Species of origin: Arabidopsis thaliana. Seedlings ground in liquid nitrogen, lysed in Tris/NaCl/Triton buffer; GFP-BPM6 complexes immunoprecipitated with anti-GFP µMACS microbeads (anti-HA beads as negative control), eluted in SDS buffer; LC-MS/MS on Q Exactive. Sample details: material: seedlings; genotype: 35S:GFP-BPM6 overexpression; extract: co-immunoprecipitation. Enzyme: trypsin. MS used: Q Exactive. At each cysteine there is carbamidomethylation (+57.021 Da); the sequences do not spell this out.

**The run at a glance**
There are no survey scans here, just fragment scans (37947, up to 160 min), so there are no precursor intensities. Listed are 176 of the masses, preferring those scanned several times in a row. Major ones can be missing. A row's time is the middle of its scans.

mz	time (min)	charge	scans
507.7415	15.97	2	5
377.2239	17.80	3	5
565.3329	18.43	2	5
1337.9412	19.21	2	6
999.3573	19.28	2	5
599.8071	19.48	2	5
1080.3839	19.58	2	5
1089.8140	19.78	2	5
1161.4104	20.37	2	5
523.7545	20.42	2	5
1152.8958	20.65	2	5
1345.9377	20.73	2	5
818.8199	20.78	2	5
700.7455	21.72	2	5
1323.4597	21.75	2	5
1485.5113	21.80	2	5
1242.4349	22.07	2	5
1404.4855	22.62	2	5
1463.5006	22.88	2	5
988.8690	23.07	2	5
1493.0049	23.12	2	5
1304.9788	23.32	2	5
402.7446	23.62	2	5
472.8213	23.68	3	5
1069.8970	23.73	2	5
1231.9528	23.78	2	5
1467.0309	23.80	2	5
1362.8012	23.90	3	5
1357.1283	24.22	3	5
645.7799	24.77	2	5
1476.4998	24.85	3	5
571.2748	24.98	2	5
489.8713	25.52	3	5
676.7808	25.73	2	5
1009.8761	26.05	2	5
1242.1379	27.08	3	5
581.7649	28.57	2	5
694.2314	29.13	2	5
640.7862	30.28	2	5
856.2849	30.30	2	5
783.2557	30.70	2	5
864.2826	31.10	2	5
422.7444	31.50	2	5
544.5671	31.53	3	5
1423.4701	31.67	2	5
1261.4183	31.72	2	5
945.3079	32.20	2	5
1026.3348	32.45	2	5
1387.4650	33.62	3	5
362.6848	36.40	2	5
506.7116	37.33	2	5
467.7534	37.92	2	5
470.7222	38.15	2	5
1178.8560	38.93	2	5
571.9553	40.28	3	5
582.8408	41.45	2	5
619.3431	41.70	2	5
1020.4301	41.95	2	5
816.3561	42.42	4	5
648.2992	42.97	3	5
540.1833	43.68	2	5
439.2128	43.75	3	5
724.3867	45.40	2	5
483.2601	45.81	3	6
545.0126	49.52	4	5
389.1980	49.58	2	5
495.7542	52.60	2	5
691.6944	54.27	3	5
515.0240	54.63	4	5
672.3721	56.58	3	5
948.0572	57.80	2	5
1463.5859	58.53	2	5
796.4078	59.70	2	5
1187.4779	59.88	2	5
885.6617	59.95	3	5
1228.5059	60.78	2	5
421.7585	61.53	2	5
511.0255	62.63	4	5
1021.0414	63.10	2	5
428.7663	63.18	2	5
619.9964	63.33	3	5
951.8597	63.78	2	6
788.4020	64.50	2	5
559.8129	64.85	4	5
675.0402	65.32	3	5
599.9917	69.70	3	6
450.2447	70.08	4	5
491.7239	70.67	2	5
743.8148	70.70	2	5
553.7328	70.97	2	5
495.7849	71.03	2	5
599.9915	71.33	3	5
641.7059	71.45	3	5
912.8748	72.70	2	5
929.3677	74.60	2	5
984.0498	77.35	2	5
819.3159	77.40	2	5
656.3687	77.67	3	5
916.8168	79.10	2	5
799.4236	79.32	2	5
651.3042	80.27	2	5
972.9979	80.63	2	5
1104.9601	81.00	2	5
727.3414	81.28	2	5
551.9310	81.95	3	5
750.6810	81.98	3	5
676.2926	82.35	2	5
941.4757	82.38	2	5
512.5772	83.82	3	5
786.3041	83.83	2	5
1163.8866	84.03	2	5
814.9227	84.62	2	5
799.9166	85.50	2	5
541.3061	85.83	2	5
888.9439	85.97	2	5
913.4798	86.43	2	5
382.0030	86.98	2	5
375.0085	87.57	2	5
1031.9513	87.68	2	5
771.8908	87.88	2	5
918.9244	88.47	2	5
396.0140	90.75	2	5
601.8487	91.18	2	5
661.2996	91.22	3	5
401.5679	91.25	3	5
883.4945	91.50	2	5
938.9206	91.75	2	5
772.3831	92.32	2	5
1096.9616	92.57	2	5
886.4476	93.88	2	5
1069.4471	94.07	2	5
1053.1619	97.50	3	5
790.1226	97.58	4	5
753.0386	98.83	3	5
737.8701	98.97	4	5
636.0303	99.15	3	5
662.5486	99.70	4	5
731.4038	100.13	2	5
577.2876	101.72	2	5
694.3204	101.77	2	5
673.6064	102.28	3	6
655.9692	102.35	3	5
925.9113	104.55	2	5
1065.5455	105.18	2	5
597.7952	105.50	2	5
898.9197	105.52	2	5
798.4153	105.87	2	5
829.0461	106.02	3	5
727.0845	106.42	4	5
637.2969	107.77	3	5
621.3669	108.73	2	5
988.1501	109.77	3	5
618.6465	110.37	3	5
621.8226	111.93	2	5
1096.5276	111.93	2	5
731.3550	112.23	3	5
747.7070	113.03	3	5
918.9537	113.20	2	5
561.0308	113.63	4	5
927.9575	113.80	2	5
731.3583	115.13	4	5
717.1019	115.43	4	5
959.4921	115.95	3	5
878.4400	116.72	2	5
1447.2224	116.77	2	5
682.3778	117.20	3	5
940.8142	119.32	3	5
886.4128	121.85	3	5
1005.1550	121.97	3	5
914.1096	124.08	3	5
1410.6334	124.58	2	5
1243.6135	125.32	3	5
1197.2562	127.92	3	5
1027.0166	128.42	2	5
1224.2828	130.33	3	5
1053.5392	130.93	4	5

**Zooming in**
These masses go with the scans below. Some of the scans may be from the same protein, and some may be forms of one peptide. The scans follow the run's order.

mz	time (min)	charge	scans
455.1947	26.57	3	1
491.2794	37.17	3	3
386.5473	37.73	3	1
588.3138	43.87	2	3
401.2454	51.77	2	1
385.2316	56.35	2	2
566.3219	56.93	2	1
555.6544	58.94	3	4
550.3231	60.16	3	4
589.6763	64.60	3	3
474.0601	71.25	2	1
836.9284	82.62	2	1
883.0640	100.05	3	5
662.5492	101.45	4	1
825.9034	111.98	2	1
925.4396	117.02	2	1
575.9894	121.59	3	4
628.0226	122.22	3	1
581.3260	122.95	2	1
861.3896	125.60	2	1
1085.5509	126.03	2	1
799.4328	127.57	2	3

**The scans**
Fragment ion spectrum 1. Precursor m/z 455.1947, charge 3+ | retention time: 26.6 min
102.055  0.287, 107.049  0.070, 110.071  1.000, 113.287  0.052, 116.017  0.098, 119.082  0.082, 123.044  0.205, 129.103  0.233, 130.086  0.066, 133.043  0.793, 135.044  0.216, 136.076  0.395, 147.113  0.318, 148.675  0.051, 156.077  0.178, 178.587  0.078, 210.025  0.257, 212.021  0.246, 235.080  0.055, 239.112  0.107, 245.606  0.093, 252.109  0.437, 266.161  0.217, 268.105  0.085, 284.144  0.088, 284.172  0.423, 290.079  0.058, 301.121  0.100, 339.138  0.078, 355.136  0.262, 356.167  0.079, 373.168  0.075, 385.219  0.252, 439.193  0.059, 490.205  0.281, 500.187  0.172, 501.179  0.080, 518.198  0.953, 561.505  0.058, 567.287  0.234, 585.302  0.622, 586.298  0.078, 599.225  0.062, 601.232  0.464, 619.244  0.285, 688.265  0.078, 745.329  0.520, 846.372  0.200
Best hit: unassigned

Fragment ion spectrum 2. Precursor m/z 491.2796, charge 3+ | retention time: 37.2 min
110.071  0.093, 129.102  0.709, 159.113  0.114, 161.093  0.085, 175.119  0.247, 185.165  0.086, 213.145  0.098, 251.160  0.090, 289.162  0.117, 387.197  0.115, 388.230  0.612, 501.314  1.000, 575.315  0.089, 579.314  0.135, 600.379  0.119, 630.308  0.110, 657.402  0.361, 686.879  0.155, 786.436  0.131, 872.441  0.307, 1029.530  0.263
Best hit: VSKKNEEGVIVNR
Match probability: 99%
Alternatives: none
Source protein: Ferredoxin--NADP reductase, leaf isozyme 2, chloroplastic (LFNR2, Q8W493)
Peak labels: a_2 = 159.113, y_1 = 175.119, b_4-18(2+) = 213.145, y_4(2+) = 251.160, y_2 = 289.162, y_3 = 388.230, y_4 = 501.314, y_10(2+) = 579.314, y_5 = 600.379, y_6 = 657.402, y_12(2+) = 686.879, y_7 = 786.436, b_8 = 872.441, y_9 = 1029.530

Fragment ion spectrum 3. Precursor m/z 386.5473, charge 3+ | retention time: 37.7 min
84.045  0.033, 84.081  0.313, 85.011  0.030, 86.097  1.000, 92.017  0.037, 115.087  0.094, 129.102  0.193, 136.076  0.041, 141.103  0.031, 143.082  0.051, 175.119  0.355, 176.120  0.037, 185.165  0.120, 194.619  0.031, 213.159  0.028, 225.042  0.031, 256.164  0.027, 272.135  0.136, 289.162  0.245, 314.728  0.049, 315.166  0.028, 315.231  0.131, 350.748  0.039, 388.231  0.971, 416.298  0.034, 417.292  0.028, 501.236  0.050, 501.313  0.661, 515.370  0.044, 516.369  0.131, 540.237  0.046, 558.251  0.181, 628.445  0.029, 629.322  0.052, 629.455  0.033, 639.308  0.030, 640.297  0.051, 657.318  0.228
Against scan 2, this peptide measures about 314.20 Da lighter. Shared peaks include scan 2's y_1, y_2, y_3 and y_4. Shifted by that mass: that scan's b_8 to 558.251 (b_5 here).
Best hit: KNEEGVIVNR
Match probability: 99%
Alternatives: none
Source protein: Ferredoxin--NADP reductase, leaf isozyme 2, chloroplastic (LFNR2, Q8W493)
Peak labels: imm. E-18 = 84.045, imm. K-17 = 84.081, imm. L/I = 86.097, y_1 = 175.119, y_1 13C = 176.120, internal VI-28 = 185.165, y_3(2+) = 194.619, internal VI = 213.159, y_2-17 = 272.135, y_2 = 289.162, y_3 = 388.231, y_4 = 501.313, b_5-18 = 540.237, b_5 = 558.251, a_6 = 629.322, b_6-18 = 639.308, b_6-17 = 640.297, b_6 = 657.318

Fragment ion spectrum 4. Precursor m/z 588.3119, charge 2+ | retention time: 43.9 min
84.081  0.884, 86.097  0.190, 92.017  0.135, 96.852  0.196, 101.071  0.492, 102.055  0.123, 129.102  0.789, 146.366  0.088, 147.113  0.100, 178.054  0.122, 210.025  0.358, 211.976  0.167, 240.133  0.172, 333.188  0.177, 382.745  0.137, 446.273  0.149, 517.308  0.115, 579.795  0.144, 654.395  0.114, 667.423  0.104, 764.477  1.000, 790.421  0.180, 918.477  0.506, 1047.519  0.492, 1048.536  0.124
Best hit: KEQCLALGTR
Match probability: 95%
Alternatives: none
Source protein: Photosystem I reaction center subunit II-1, chloroplastic (psaD1, Q9S7H1) (or a close relative)
Peak labels: imm. K-17 = 84.081, imm. L/I = 86.097, imm. Q = 101.071, imm. E = 102.055, b_2-18 = 240.133, y_3 = 333.188, y_4 = 446.273, y_5 = 517.308, parent-17(2+) = 579.795, y_7 = 790.421, y_8 = 918.477, y_9 = 1047.519

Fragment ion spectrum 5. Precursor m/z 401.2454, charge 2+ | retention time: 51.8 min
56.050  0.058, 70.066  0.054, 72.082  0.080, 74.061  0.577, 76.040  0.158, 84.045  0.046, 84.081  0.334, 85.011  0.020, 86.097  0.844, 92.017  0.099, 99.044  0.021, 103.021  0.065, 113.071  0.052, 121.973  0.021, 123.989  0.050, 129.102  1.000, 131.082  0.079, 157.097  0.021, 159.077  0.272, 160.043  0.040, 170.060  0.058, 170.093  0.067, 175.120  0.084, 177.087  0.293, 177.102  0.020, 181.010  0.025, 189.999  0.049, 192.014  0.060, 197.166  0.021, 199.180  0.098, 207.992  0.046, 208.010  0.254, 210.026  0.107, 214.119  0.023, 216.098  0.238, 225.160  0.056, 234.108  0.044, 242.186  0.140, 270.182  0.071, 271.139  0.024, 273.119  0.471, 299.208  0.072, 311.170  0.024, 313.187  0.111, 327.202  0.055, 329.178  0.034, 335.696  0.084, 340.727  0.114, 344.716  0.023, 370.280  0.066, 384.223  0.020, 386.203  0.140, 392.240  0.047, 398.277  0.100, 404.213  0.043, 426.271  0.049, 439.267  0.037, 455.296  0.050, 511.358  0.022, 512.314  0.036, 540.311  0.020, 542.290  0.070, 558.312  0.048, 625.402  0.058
Best hit: LKGVLGGTG
Match probability: 99%
Alternatives: none
Source protein: Germin-like protein subfamily 3 member 1 (GLP1, P94040)
Peak labels: imm. V = 72.082, imm. T = 74.061, y_1 = 76.040, imm. K-17 = 84.081, imm. L/I = 86.097, internal GV-28 = 129.102, internal GV = 157.097, y_2-18 = 159.077, y_2 = 177.087, y_3-18 = 216.098, b_2-17 = 225.160, y_3 = 234.108, b_2 = 242.186, internal GVL = 270.182, y_4-18 = 273.119, b_3 = 299.208, internal GVLG = 327.202, y_8-18(2+) = 335.696, a_4 = 370.280, y_5-18 = 386.203, parent-18(2+) = 392.240, b_4 = 398.277, y_5 = 404.213, b_5 = 511.358, y_7-18 = 542.290, b_7 = 625.402

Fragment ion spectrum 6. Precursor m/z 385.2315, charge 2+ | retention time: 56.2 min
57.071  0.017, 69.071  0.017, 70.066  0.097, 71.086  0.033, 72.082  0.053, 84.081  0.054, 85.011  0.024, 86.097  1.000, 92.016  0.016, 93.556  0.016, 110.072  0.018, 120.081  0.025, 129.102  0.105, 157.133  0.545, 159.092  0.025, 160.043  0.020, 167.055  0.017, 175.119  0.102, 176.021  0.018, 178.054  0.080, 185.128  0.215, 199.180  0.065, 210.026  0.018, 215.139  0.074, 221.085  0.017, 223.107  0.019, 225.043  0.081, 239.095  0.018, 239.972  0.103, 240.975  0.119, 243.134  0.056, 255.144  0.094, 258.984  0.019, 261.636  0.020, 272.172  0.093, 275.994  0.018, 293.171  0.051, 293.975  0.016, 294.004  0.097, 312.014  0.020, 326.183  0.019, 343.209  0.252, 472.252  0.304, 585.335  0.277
Best hit: ALIEAPR
Match probability: 98%
Alternatives: none
Source protein: Lectin-like protein At3g16530 (At3g16530, Q9LK72)
Peak labels: imm. P = 70.066, imm. L/I = 86.097, a_2 = 157.133, y_1 = 175.119, b_2 = 185.128, internal IE-28 = 215.139, internal IE = 243.134, y_2-17 = 255.144, y_2 = 272.172, y_5(2+) = 293.171, y_3-17 = 326.183, y_3 = 343.209, y_4 = 472.252, y_5 = 585.335

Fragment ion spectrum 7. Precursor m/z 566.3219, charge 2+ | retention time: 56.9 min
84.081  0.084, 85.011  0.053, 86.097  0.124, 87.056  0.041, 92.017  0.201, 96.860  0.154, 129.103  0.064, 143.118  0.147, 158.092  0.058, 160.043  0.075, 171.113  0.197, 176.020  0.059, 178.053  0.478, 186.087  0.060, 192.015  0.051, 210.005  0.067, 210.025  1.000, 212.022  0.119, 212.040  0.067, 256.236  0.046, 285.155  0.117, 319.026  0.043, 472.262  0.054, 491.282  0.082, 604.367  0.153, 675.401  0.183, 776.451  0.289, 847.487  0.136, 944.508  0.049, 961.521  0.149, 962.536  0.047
Best hit: VANATAISSGIK
Match probability: 99%
Alternatives: none
Source protein: Uncharacterized protein (At3g03560, F4J152)
Peak labels: imm. K-17 = 84.081, imm. L/I = 86.097, imm. N = 87.056, y_1-18 = 129.103, a_2 = 143.118, b_2 = 171.113, b_3 = 285.155, y_10-18(2+) = 472.262, y_5 = 491.282, y_6 = 604.367, y_7 = 675.401, y_8 = 776.451, y_9 = 847.487, y_10-17 = 944.508, y_10 = 961.521

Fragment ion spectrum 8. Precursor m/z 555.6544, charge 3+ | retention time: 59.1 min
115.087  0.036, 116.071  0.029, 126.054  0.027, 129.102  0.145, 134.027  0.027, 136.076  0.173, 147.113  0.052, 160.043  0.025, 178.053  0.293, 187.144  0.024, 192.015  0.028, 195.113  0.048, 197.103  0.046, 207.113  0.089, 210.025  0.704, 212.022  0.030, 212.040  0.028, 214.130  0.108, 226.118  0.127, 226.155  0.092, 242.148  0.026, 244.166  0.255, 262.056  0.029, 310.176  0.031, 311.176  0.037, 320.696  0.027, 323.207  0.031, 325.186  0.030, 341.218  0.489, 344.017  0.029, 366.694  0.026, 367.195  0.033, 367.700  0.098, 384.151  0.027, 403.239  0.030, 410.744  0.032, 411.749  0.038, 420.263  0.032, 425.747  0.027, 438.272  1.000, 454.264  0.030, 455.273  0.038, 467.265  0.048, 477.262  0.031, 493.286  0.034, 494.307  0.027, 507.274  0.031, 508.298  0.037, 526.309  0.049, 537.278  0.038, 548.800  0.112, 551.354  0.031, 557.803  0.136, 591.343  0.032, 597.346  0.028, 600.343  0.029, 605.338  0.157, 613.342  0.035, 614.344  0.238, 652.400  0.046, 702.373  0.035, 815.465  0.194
Best hit: GRP(ox)KAPQVYTIPPPK
Match probability: 75%
Alternatives: none
Peak labels: y_1-18 = 129.102, imm. Y = 136.076, y_1 = 147.113, internal PP = 195.113, b_2-17 = 197.103, b_2 = 214.130, internal PQ = 226.118, y_2-18 = 226.155, internal P(ox)K = 242.148, y_2 = 244.166, y_3-18 = 323.207, internal PQV = 325.186, y_3 = 341.218, b_7-17(2+) = 367.700, y_4-18 = 420.263, b_8(2+) = 425.747, y_4 = 438.272, b_4 = 455.273, b_9(2+) = 507.274, b_5-18 = 508.298, b_5 = 526.309, b_10-18(2+) = 548.800, y_5 = 551.354, b_10(2+) = 557.803, b_11-18(2+) = 605.338, b_11(2+) = 614.344, y_6 = 652.400, y_7 = 815.465

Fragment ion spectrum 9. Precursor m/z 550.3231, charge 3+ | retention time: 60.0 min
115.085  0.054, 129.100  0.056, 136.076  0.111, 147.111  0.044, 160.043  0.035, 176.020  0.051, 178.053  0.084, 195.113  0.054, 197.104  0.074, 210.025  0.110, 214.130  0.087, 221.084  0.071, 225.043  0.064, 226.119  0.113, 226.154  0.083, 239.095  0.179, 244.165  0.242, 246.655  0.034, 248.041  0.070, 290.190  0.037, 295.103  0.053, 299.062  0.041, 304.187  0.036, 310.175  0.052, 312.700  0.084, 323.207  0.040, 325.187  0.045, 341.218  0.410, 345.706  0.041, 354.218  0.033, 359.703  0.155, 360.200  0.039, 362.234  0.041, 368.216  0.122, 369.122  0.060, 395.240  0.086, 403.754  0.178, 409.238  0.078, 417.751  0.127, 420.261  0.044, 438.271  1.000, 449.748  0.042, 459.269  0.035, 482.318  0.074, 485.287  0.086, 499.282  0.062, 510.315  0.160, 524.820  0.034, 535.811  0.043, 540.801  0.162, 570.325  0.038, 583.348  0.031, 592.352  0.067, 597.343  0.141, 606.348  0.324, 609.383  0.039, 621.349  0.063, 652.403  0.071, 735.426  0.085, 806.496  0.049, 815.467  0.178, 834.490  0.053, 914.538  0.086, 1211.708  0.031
Best hit: GRPKAPQVYTIPPPK
Match probability: 99%
Alternatives: none
Peak labels: y_1-18 = 129.100, imm. Y = 136.076, y_1 = 147.111, internal PP = 195.113, b_2-17 = 197.104, b_2 = 214.130, internal PQ = 226.119, y_2-18 = 226.154, y_2 = 244.165, b_5-18(2+) = 246.655, b_6(2+) = 304.187, y_3-18 = 323.207, internal PQV = 325.187, y_3 = 341.218, b_7-17(2+) = 359.703, b_7(2+) = 368.216, b_8-17(2+) = 409.238, b_8(2+) = 417.751, y_4-18 = 420.261, y_4 = 438.271, a_5 = 482.318, b_9(2+) = 499.282, b_5 = 510.315, b_10-18(2+) = 540.801, y_10(2+) = 570.325, b_11-18(2+) = 597.343, b_11(2+) = 606.348, y_6 = 652.403, b_7 = 735.426, a_8 = 806.496, y_7 = 815.467, b_8 = 834.490, y_8 = 914.538

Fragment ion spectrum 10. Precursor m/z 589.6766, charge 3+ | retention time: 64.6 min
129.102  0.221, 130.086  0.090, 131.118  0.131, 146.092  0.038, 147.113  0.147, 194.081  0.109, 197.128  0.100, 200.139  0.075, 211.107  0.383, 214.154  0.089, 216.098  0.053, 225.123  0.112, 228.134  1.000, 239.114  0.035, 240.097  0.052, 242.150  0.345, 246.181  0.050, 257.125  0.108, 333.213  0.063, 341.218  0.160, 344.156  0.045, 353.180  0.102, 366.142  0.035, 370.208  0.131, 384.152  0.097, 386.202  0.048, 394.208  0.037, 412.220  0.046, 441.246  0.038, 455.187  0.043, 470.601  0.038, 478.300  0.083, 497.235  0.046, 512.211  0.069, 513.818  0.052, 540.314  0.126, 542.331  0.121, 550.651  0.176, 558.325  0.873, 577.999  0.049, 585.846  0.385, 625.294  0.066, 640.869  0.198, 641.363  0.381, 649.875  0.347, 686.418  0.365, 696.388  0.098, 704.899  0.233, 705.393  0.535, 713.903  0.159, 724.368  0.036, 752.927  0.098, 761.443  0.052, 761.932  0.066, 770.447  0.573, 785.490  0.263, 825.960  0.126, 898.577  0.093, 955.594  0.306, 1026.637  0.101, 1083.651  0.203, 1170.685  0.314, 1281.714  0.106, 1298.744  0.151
Best hit: unknown

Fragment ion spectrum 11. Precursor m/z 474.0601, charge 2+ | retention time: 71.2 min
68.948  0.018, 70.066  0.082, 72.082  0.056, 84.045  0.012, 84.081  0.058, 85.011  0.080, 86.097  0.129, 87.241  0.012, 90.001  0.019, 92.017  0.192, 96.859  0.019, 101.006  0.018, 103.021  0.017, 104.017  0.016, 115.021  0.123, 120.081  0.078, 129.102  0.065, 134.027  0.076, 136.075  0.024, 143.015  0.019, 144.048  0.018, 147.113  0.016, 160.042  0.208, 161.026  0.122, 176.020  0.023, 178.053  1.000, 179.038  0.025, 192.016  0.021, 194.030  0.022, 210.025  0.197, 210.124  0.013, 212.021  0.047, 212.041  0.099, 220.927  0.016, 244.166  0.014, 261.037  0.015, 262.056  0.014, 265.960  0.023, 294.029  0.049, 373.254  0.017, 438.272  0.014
Best hit: no reliable match

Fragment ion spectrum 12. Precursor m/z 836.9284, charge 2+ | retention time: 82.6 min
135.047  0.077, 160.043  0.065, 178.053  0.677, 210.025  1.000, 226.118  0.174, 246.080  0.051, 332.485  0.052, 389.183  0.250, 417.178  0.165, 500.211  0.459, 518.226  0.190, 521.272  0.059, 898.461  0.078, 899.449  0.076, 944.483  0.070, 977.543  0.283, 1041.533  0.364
Best hit: none found

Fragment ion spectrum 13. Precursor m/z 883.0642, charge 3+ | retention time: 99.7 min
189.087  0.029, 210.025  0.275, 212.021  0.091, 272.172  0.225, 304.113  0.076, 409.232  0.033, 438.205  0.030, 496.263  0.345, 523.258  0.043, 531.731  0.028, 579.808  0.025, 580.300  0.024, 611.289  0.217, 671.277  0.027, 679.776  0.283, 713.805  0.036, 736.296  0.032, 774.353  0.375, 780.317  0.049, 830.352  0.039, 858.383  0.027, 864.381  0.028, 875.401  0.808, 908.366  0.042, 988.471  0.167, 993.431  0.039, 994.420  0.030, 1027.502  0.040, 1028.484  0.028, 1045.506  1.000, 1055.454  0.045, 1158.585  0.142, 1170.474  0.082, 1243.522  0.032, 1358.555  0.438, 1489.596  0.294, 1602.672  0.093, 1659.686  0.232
Best hit: STDFQERESYDMLGITYDSHPR
Match probability: 99%
Alternatives: none
Source protein: NAD(P)H-quinone oxidoreductase subunit J, chloroplastic (ndhJ, P56754)
Peak labels: b_2 = 189.087, y_2 = 272.172, b_3 = 304.113, y_3 = 409.232, y_7(2+) = 438.205, y_4 = 496.263, y_9(2+) = 523.258, b_9-18(2+) = 531.731, y_10(2+) = 579.808, y_5 = 611.289, b_11-17(2+) = 671.277, b_11(2+) = 679.776, b_12-18(2+) = 736.296, y_6 = 774.353, b_14(2+) = 830.352, y_7-17 = 858.383, b_7 = 864.381, y_7 = 875.401, y_8 = 988.471, b_8 = 993.431, y_9-18 = 1027.502, y_9-17 = 1028.484, y_9 = 1045.506, y_10 = 1158.585, b_10 = 1243.522, b_11 = 1358.555, b_12 = 1489.596, b_13 = 1602.672, b_14 = 1659.686

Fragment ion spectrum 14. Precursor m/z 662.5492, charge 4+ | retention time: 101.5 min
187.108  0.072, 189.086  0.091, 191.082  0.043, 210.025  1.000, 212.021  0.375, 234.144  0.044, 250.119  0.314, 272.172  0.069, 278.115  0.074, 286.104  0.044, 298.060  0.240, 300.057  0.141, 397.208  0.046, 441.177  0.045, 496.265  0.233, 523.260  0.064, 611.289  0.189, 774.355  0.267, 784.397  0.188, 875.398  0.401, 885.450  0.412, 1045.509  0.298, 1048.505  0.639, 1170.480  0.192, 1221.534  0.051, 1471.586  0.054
The same neutral mass as scan 13, at another charge, but 2 min later. Recurring here: that scan's b_2, y_2, y_4, y_5, y_6, y_7, y_9 and y_9(2+).
Best hit: STDFQERESYDMLGITYDSHPR
Match probability: 90%
Alternatives: none
Source protein: NAD(P)H-quinone oxidoreductase subunit J, chloroplastic (ndhJ, P56754)
Peak labels: b_2 = 189.086, y_2 = 272.172, b_3-18 = 286.104, y_4 = 496.265, y_9(2+) = 523.260, y_5 = 611.289, y_6 = 774.355, y_7 = 875.398, y_9 = 1045.509, y_20-17(2+) = 1221.534, b_12-18 = 1471.586

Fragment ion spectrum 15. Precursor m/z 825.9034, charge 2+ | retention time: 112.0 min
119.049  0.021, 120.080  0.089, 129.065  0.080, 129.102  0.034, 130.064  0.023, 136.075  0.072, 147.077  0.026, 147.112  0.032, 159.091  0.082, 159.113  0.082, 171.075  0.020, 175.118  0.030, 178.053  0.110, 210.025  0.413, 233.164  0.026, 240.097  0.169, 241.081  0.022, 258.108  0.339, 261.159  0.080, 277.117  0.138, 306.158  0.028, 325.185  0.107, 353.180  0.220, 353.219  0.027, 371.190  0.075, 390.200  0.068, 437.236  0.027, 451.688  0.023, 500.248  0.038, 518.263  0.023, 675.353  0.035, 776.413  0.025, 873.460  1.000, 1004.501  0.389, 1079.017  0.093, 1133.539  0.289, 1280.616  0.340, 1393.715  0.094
Best hit: EQIFEMPTGGAAIMR
Match probability: 99%
Alternatives: none
Source protein: Photosystem I reaction center subunit II-1, chloroplastic (psaD1, Q9S7H1) (or a close relative)
Peak labels: imm. F = 120.080, internal GA = 129.065, y_1 = 175.118, internal IF-28 = 233.164, b_2-18 = 240.097, b_2-17 = 241.081, b_2 = 258.108, internal IF = 261.159, internal FE = 277.117, y_2 = 306.158, b_3-18 = 353.180, b_3 = 371.190, internal IFE = 390.200, y_9(2+) = 437.236, b_4-18 = 500.248, b_4 = 518.263, y_7 = 675.353, y_8 = 776.413, y_9 = 873.460, y_10 = 1004.501, y_11 = 1133.539, y_12 = 1280.616, y_13 = 1393.715

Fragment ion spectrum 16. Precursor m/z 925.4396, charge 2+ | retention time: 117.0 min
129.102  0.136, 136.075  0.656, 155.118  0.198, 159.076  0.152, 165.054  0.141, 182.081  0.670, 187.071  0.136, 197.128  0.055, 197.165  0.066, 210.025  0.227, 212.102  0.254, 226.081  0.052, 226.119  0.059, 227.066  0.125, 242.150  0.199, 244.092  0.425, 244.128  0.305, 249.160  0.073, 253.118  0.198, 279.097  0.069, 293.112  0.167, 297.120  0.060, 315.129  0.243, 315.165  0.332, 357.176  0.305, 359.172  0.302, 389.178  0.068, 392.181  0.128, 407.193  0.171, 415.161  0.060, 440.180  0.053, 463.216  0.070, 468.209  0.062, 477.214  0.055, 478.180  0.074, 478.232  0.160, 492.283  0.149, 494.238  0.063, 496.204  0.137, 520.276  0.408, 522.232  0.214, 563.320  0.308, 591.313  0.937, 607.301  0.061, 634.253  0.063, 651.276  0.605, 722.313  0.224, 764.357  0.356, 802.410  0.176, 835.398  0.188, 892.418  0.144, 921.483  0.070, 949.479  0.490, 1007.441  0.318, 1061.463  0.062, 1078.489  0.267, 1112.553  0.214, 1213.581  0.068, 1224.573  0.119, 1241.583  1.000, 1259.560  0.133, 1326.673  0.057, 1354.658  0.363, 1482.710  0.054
Best hit: KDYIAPNFYEIQDAY
Match probability: 99%
Alternatives: none
Source protein: NAD(P)H-quinone oxidoreductase subunit J, chloroplastic (ndhJ, P56754)
Peak labels: imm. Y = 136.075, internal DA-28 = 159.076, y_1 = 182.081, internal DA = 187.071, internal PN = 212.102, b_2-18 = 226.119, internal IQ = 242.150, internal QD = 244.092, b_2 = 244.128, y_2 = 253.118, internal DY = 279.097, internal YE = 293.112, internal QDA = 315.129, internal IQD = 357.176, internal PNF = 359.172, b_3-18 = 389.178, internal DYI = 392.181, b_3 = 407.193, internal FYE = 440.180, internal DYIA = 463.216, a_4 = 492.283, y_4 = 496.204, b_4 = 520.276, internal PNFY = 522.232, a_5 = 563.320, b_5 = 591.313, internal PNFYE = 651.276, internal PNFYEI = 764.357, b_7 = 802.410, a_8 = 921.483, b_8 = 949.479, b_9 = 1112.553, a_10 = 1213.581, b_10 = 1241.583, y_10 = 1259.560, a_11 = 1326.673, b_11 = 1354.658, b_12 = 1482.710

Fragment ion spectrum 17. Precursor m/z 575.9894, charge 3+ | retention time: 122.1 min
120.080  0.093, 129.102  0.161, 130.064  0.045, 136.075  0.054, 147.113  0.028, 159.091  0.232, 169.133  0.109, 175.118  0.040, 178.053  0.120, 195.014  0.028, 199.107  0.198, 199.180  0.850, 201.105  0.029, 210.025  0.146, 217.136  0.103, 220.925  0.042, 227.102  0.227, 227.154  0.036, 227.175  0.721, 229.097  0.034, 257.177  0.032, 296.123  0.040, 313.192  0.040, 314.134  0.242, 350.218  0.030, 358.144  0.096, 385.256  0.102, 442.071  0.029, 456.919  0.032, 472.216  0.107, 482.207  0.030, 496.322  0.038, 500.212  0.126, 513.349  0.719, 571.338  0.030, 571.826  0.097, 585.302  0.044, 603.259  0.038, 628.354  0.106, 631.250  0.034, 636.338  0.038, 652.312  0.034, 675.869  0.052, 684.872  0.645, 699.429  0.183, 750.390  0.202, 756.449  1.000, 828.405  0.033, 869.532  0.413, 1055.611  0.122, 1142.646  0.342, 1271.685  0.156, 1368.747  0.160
Best hit: ILMPESWIGWPLRK
Match probability: 99%
Alternatives: none
Source protein: NAD(P)H-quinone oxidoreductase subunit J, chloroplastic (ndhJ, P56754)
Peak labels: y_1-18 = 129.102, y_1 = 147.113, imm. W = 159.091, internal PE-28 = 199.107, a_2 = 199.180, internal PE = 227.102, b_2 = 227.175, y_4(2+) = 257.177, internal PES-18 = 296.123, internal PES = 314.134, y_5(2+) = 350.218, internal MPE = 358.144, y_11(3+) = 456.919, y_4-17 = 496.322, internal PESW = 500.212, y_4 = 513.349, y_9(2+) = 571.826, y_11-18(2+) = 675.869, y_11(2+) = 684.872, y_5 = 699.429, y_12(2+) = 750.390, y_6 = 756.449, y_7 = 869.532, y_8 = 1055.611, y_9 = 1142.646, y_10 = 1271.685, y_11 = 1368.747

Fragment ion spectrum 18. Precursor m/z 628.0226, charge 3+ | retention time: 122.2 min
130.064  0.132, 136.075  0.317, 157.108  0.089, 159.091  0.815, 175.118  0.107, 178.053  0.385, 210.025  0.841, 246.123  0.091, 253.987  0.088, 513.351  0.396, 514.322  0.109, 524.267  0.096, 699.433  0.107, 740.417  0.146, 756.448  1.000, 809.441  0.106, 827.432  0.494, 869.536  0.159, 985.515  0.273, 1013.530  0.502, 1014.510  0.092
Against scan 17, the neutral mass is about 156.10 Da heavier. Recurring here: scan 17's y_4, y_5, y_6 and y_7.
Best hit: RILMPESWIGWPLRK
Match probability: 99%
Alternatives: none
Source protein: NAD(P)H-quinone oxidoreductase subunit J, chloroplastic (ndhJ, P56754)
Peak labels: imm. W = 159.091, y_4 = 513.351, b_4 = 514.322, y_5 = 699.433, b_6 = 740.417, y_6 = 756.448, b_7-18 = 809.441, b_7 = 827.432, y_7 = 869.536, b_8 = 1013.530

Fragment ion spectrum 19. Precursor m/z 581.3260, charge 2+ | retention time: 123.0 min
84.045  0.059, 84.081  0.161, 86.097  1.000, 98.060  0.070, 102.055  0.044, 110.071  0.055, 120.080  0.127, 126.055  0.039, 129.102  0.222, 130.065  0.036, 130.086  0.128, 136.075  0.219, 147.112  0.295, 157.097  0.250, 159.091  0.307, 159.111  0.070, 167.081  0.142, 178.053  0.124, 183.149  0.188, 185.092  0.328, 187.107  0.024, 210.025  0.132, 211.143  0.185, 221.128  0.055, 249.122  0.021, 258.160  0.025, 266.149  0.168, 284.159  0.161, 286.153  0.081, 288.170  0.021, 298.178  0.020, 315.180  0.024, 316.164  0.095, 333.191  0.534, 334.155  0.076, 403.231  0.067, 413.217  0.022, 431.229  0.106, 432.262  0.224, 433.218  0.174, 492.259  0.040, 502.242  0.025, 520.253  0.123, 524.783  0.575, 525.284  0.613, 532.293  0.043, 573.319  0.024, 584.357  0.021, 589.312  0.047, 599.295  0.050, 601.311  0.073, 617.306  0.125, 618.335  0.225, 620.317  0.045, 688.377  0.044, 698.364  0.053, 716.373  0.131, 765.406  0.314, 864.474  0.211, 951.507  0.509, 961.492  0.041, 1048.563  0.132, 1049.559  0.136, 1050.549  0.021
Best hit: IPSVFWVWK
Match probability: 99%
Alternatives: none
Source protein: NAD(P)H-quinone oxidoreductase subunit J, chloroplastic (ndhJ, P56754)
Peak labels: imm. K-17 = 84.081, imm. L/I = 86.097, imm. F = 120.080, y_1-18 = 129.102, y_1-17 = 130.086, y_1 = 147.112, internal PS-28 = 157.097, imm. W = 159.091, internal SV-28 = 159.111, internal PS-18 = 167.081, a_2 = 183.149, internal PS = 185.092, internal SV = 187.107, b_2 = 211.143, internal WV-28 = 258.160, internal PSV-18 = 266.149, internal PSV = 284.159, internal WV = 286.153, b_3 = 298.178, y_2-18 = 315.180, y_2-17 = 316.164, y_2 = 333.191, internal FW = 334.155, internal PSVF = 431.229, y_3 = 432.262, internal SVFW = 520.253, y_8(2+) = 524.783, y_8(2+) 13C = 525.284, internal VFWV = 532.293, y_4-17 = 601.311, internal PSVFW = 617.306, y_4 = 618.335, internal PSVFWV = 716.373, y_5 = 765.406, y_6 = 864.474, y_7 = 951.507, y_8 = 1048.563, y_8 13C = 1049.559

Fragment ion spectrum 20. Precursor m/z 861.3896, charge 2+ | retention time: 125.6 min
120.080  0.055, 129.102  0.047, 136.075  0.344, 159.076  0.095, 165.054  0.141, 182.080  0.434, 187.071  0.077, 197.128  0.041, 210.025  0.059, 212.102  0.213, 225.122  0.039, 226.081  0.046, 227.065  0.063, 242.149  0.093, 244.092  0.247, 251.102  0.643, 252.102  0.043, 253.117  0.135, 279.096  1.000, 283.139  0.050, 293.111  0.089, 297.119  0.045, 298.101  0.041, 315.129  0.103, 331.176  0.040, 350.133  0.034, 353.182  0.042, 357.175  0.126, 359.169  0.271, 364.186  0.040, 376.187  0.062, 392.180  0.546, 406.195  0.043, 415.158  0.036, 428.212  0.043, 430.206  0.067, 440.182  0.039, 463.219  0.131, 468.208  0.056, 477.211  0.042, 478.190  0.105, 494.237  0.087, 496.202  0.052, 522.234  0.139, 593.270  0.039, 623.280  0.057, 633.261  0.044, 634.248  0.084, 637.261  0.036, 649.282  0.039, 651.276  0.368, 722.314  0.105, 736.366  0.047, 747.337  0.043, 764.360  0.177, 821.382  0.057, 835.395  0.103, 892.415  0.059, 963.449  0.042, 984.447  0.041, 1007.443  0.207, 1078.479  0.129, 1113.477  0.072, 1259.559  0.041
Compared with scan 16, the neutral mass is about 128.10 Da lighter. The peaks in common include that scan's y_1, y_2, y_4 and y_10. Shifted by that mass: scan 16's b_3 to 279.096 (b_2 here), b_4 to 392.180 (b_3 here), b_5 to 463.219 (b_4 here), b_8 to 821.382 (b_7 here), b_9 to 984.447 (b_8 here).
Best hit: DYIAPNFYEIQDAY
Match probability: 99%
Alternatives: none
Source protein: NAD(P)H-quinone oxidoreductase subunit J, chloroplastic (ndhJ, P56754)
Peak labels: imm. F = 120.080, imm. Y = 136.075, internal DA-28 = 159.076, y_1 = 182.080, internal DA = 187.071, internal PN = 212.102, internal IQ = 242.149, internal QD = 244.092, a_2 = 251.102, y_2 = 253.117, b_2 = 279.096, internal APN = 283.139, internal YE = 293.111, internal QDA = 315.129, y_3-18 = 350.133, internal IQD = 357.175, internal PNF = 359.169, a_3 = 364.186, b_3 = 392.180, internal YEI = 406.195, internal IQDA = 428.212, internal APNF = 430.206, internal FYE = 440.182, b_4 = 463.219, y_4-18 = 478.190, y_4 = 496.202, internal PNFY = 522.234, internal PNFYE = 651.276, internal PNFYEI = 764.360, b_7 = 821.382, b_8 = 984.447, b_9 = 1113.477, y_10 = 1259.559

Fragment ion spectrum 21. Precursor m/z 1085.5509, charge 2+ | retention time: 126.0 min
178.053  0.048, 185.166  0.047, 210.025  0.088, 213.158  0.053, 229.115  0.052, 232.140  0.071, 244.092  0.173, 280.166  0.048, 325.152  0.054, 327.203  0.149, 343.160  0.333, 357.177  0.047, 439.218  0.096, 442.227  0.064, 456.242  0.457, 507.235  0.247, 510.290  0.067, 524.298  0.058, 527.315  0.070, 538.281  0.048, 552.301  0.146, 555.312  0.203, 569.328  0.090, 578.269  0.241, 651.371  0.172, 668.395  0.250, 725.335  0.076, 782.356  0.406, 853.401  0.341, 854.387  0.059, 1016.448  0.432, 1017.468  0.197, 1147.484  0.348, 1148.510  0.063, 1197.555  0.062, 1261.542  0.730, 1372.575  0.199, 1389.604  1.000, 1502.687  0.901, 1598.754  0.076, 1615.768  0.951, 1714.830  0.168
Best hit: VLNEVLLQNMYAGFAGSMGR
Match probability: 90%
Alternatives: none
Source protein: Lectin-like protein At3g16530 (At3g16530, Q9LK72)
Peak labels: a_2 = 185.166, b_2 = 213.158, internal EV = 229.115, y_2 = 232.140, internal NE = 244.092, internal NEV-18 = 325.152, b_3 = 327.203, internal NEV = 343.160, internal LNE = 357.177, b_4-17 = 439.218, b_4 = 456.242, y_5 = 507.235, a_5 = 527.315, b_5-17 = 538.281, b_5 = 555.312, y_6 = 578.269, b_6-17 = 651.371, b_6 = 668.395, y_7 = 725.335, y_8 = 782.356, y_9 = 853.401, y_10 = 1016.448, y_11 = 1147.484, y_12 = 1261.542, y_13-17 = 1372.575, y_13 = 1389.604, y_14 = 1502.687, y_15-17 = 1598.754, y_15 = 1615.768, y_16 = 1714.830

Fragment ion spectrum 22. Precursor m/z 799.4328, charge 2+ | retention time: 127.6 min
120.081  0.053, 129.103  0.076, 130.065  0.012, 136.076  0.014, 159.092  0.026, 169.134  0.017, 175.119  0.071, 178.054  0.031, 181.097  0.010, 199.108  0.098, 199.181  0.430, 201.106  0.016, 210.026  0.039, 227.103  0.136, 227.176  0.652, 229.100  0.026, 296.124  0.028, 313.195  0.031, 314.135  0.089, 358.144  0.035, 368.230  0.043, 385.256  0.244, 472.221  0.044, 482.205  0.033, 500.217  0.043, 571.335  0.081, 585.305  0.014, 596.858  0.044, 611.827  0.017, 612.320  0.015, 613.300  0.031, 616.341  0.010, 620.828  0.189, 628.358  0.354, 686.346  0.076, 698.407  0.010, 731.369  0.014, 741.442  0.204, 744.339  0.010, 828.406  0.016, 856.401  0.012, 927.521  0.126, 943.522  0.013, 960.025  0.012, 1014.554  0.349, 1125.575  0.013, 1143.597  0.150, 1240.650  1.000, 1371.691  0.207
Against scan 17, this peptide measures about 128.10 Da lighter. The peaks in common include scan 17's b_2. Moved by the same mass: scan 17's y_4 to 385.256 (y_3 here), y_5 to 571.335 (y_4 here), y_6 to 628.358 (y_5 here), y_7 to 741.442 (y_6 here), y_8 to 927.521 (y_7 here).
Best hit: ILMPESWIGWPLR
Match probability: 99%
Alternatives: none
Source protein: NAD(P)H-quinone oxidoreductase subunit J, chloroplastic (ndhJ, P56754)
Peak labels: imm. W = 159.092, y_1 = 175.119, internal PE-28 = 199.108, a_2 = 199.181, internal MP-28 = 201.106, internal PE = 227.103, b_2 = 227.176, internal MP = 229.100, internal PES-18 = 296.124, internal PES = 314.135, internal MPE = 358.144, y_3-17 = 368.230, y_3 = 385.256, internal PESW = 500.217, y_4 = 571.335, y_10-18(2+) = 611.827, y_10-17(2+) = 612.320, internal PESWI = 613.300, y_10(2+) = 620.828, y_5 = 628.358, y_11(2+) = 686.346, y_6 = 741.442, y_7 = 927.521, y_8 = 1014.554, y_9-18 = 1125.575, y_9 = 1143.597, y_10 = 1240.650, y_11 = 1371.691

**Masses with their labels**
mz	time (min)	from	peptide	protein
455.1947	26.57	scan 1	unknown	-
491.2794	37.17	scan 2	VSKKNEEGVIVNR	LFNR2
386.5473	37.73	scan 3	KNEEGVIVNR	LFNR2
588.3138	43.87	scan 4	KEQCLALGTR	psaD1 (or a close relative)
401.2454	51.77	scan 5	LKGVLGGTG	GLP1
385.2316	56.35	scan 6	ALIEAPR	At3g16530
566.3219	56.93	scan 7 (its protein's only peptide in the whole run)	VANATAISSGIK	Uncharacterized protein (F4J152) (rests on one peptide)
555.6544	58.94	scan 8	GRP(ox)KAPQVYTIPPPK (uncertain)	-
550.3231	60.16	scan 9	GRPKAPQVYTIPPPK	-
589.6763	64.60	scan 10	unknown	-
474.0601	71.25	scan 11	unknown	-
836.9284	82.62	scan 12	unknown	-
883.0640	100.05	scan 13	STDFQERESYDMLGITYDSHPR	ndhJ
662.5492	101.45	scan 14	STDFQERESYDMLGITYDSHPR	ndhJ
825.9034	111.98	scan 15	EQIFEMPTGGAAIMR	psaD1 (or a close relative)
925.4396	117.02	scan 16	KDYIAPNFYEIQDAY	ndhJ
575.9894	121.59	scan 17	ILMPESWIGWPLRK	ndhJ
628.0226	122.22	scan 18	RILMPESWIGWPLRK	ndhJ
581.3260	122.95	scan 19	IPSVFWVWK	ndhJ
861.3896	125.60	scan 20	DYIAPNFYEIQDAY	ndhJ
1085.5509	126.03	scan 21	VLNEVLLQNMYAGFAGSMGR	At3g16530
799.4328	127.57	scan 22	ILMPESWIGWPLR	ndhJ

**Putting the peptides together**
- Scans 2 and 3: 2 peptides of Ferredoxin--NADP reductase, leaf isozyme 2, chloroplastic (LFNR2, Q8W493). These scans cover residues 74-86 of its 369 residues.
- Scans 4 and 15: 2 peptides of Photosystem I reaction center subunit II-1, chloroplastic (psaD1, Q9S7H1). These scans cover residues 107-121 and 132-141 of its 208 residues. Each could also come from a close relative.
- Scans 6 and 21: 2 peptides of Lectin-like protein At3g16530 (At3g16530, Q9LK72). These scans cover residues 231-257 of its 276 residues.
- Scans 13, 14, 16, 17, 18, 19, 20 and 22: 7 peptides of NAD(P)H-quinone oxidoreductase subunit J, chloroplastic (ndhJ, P56754). These scans cover residues 97-127 and 130-158 of its 158 residues.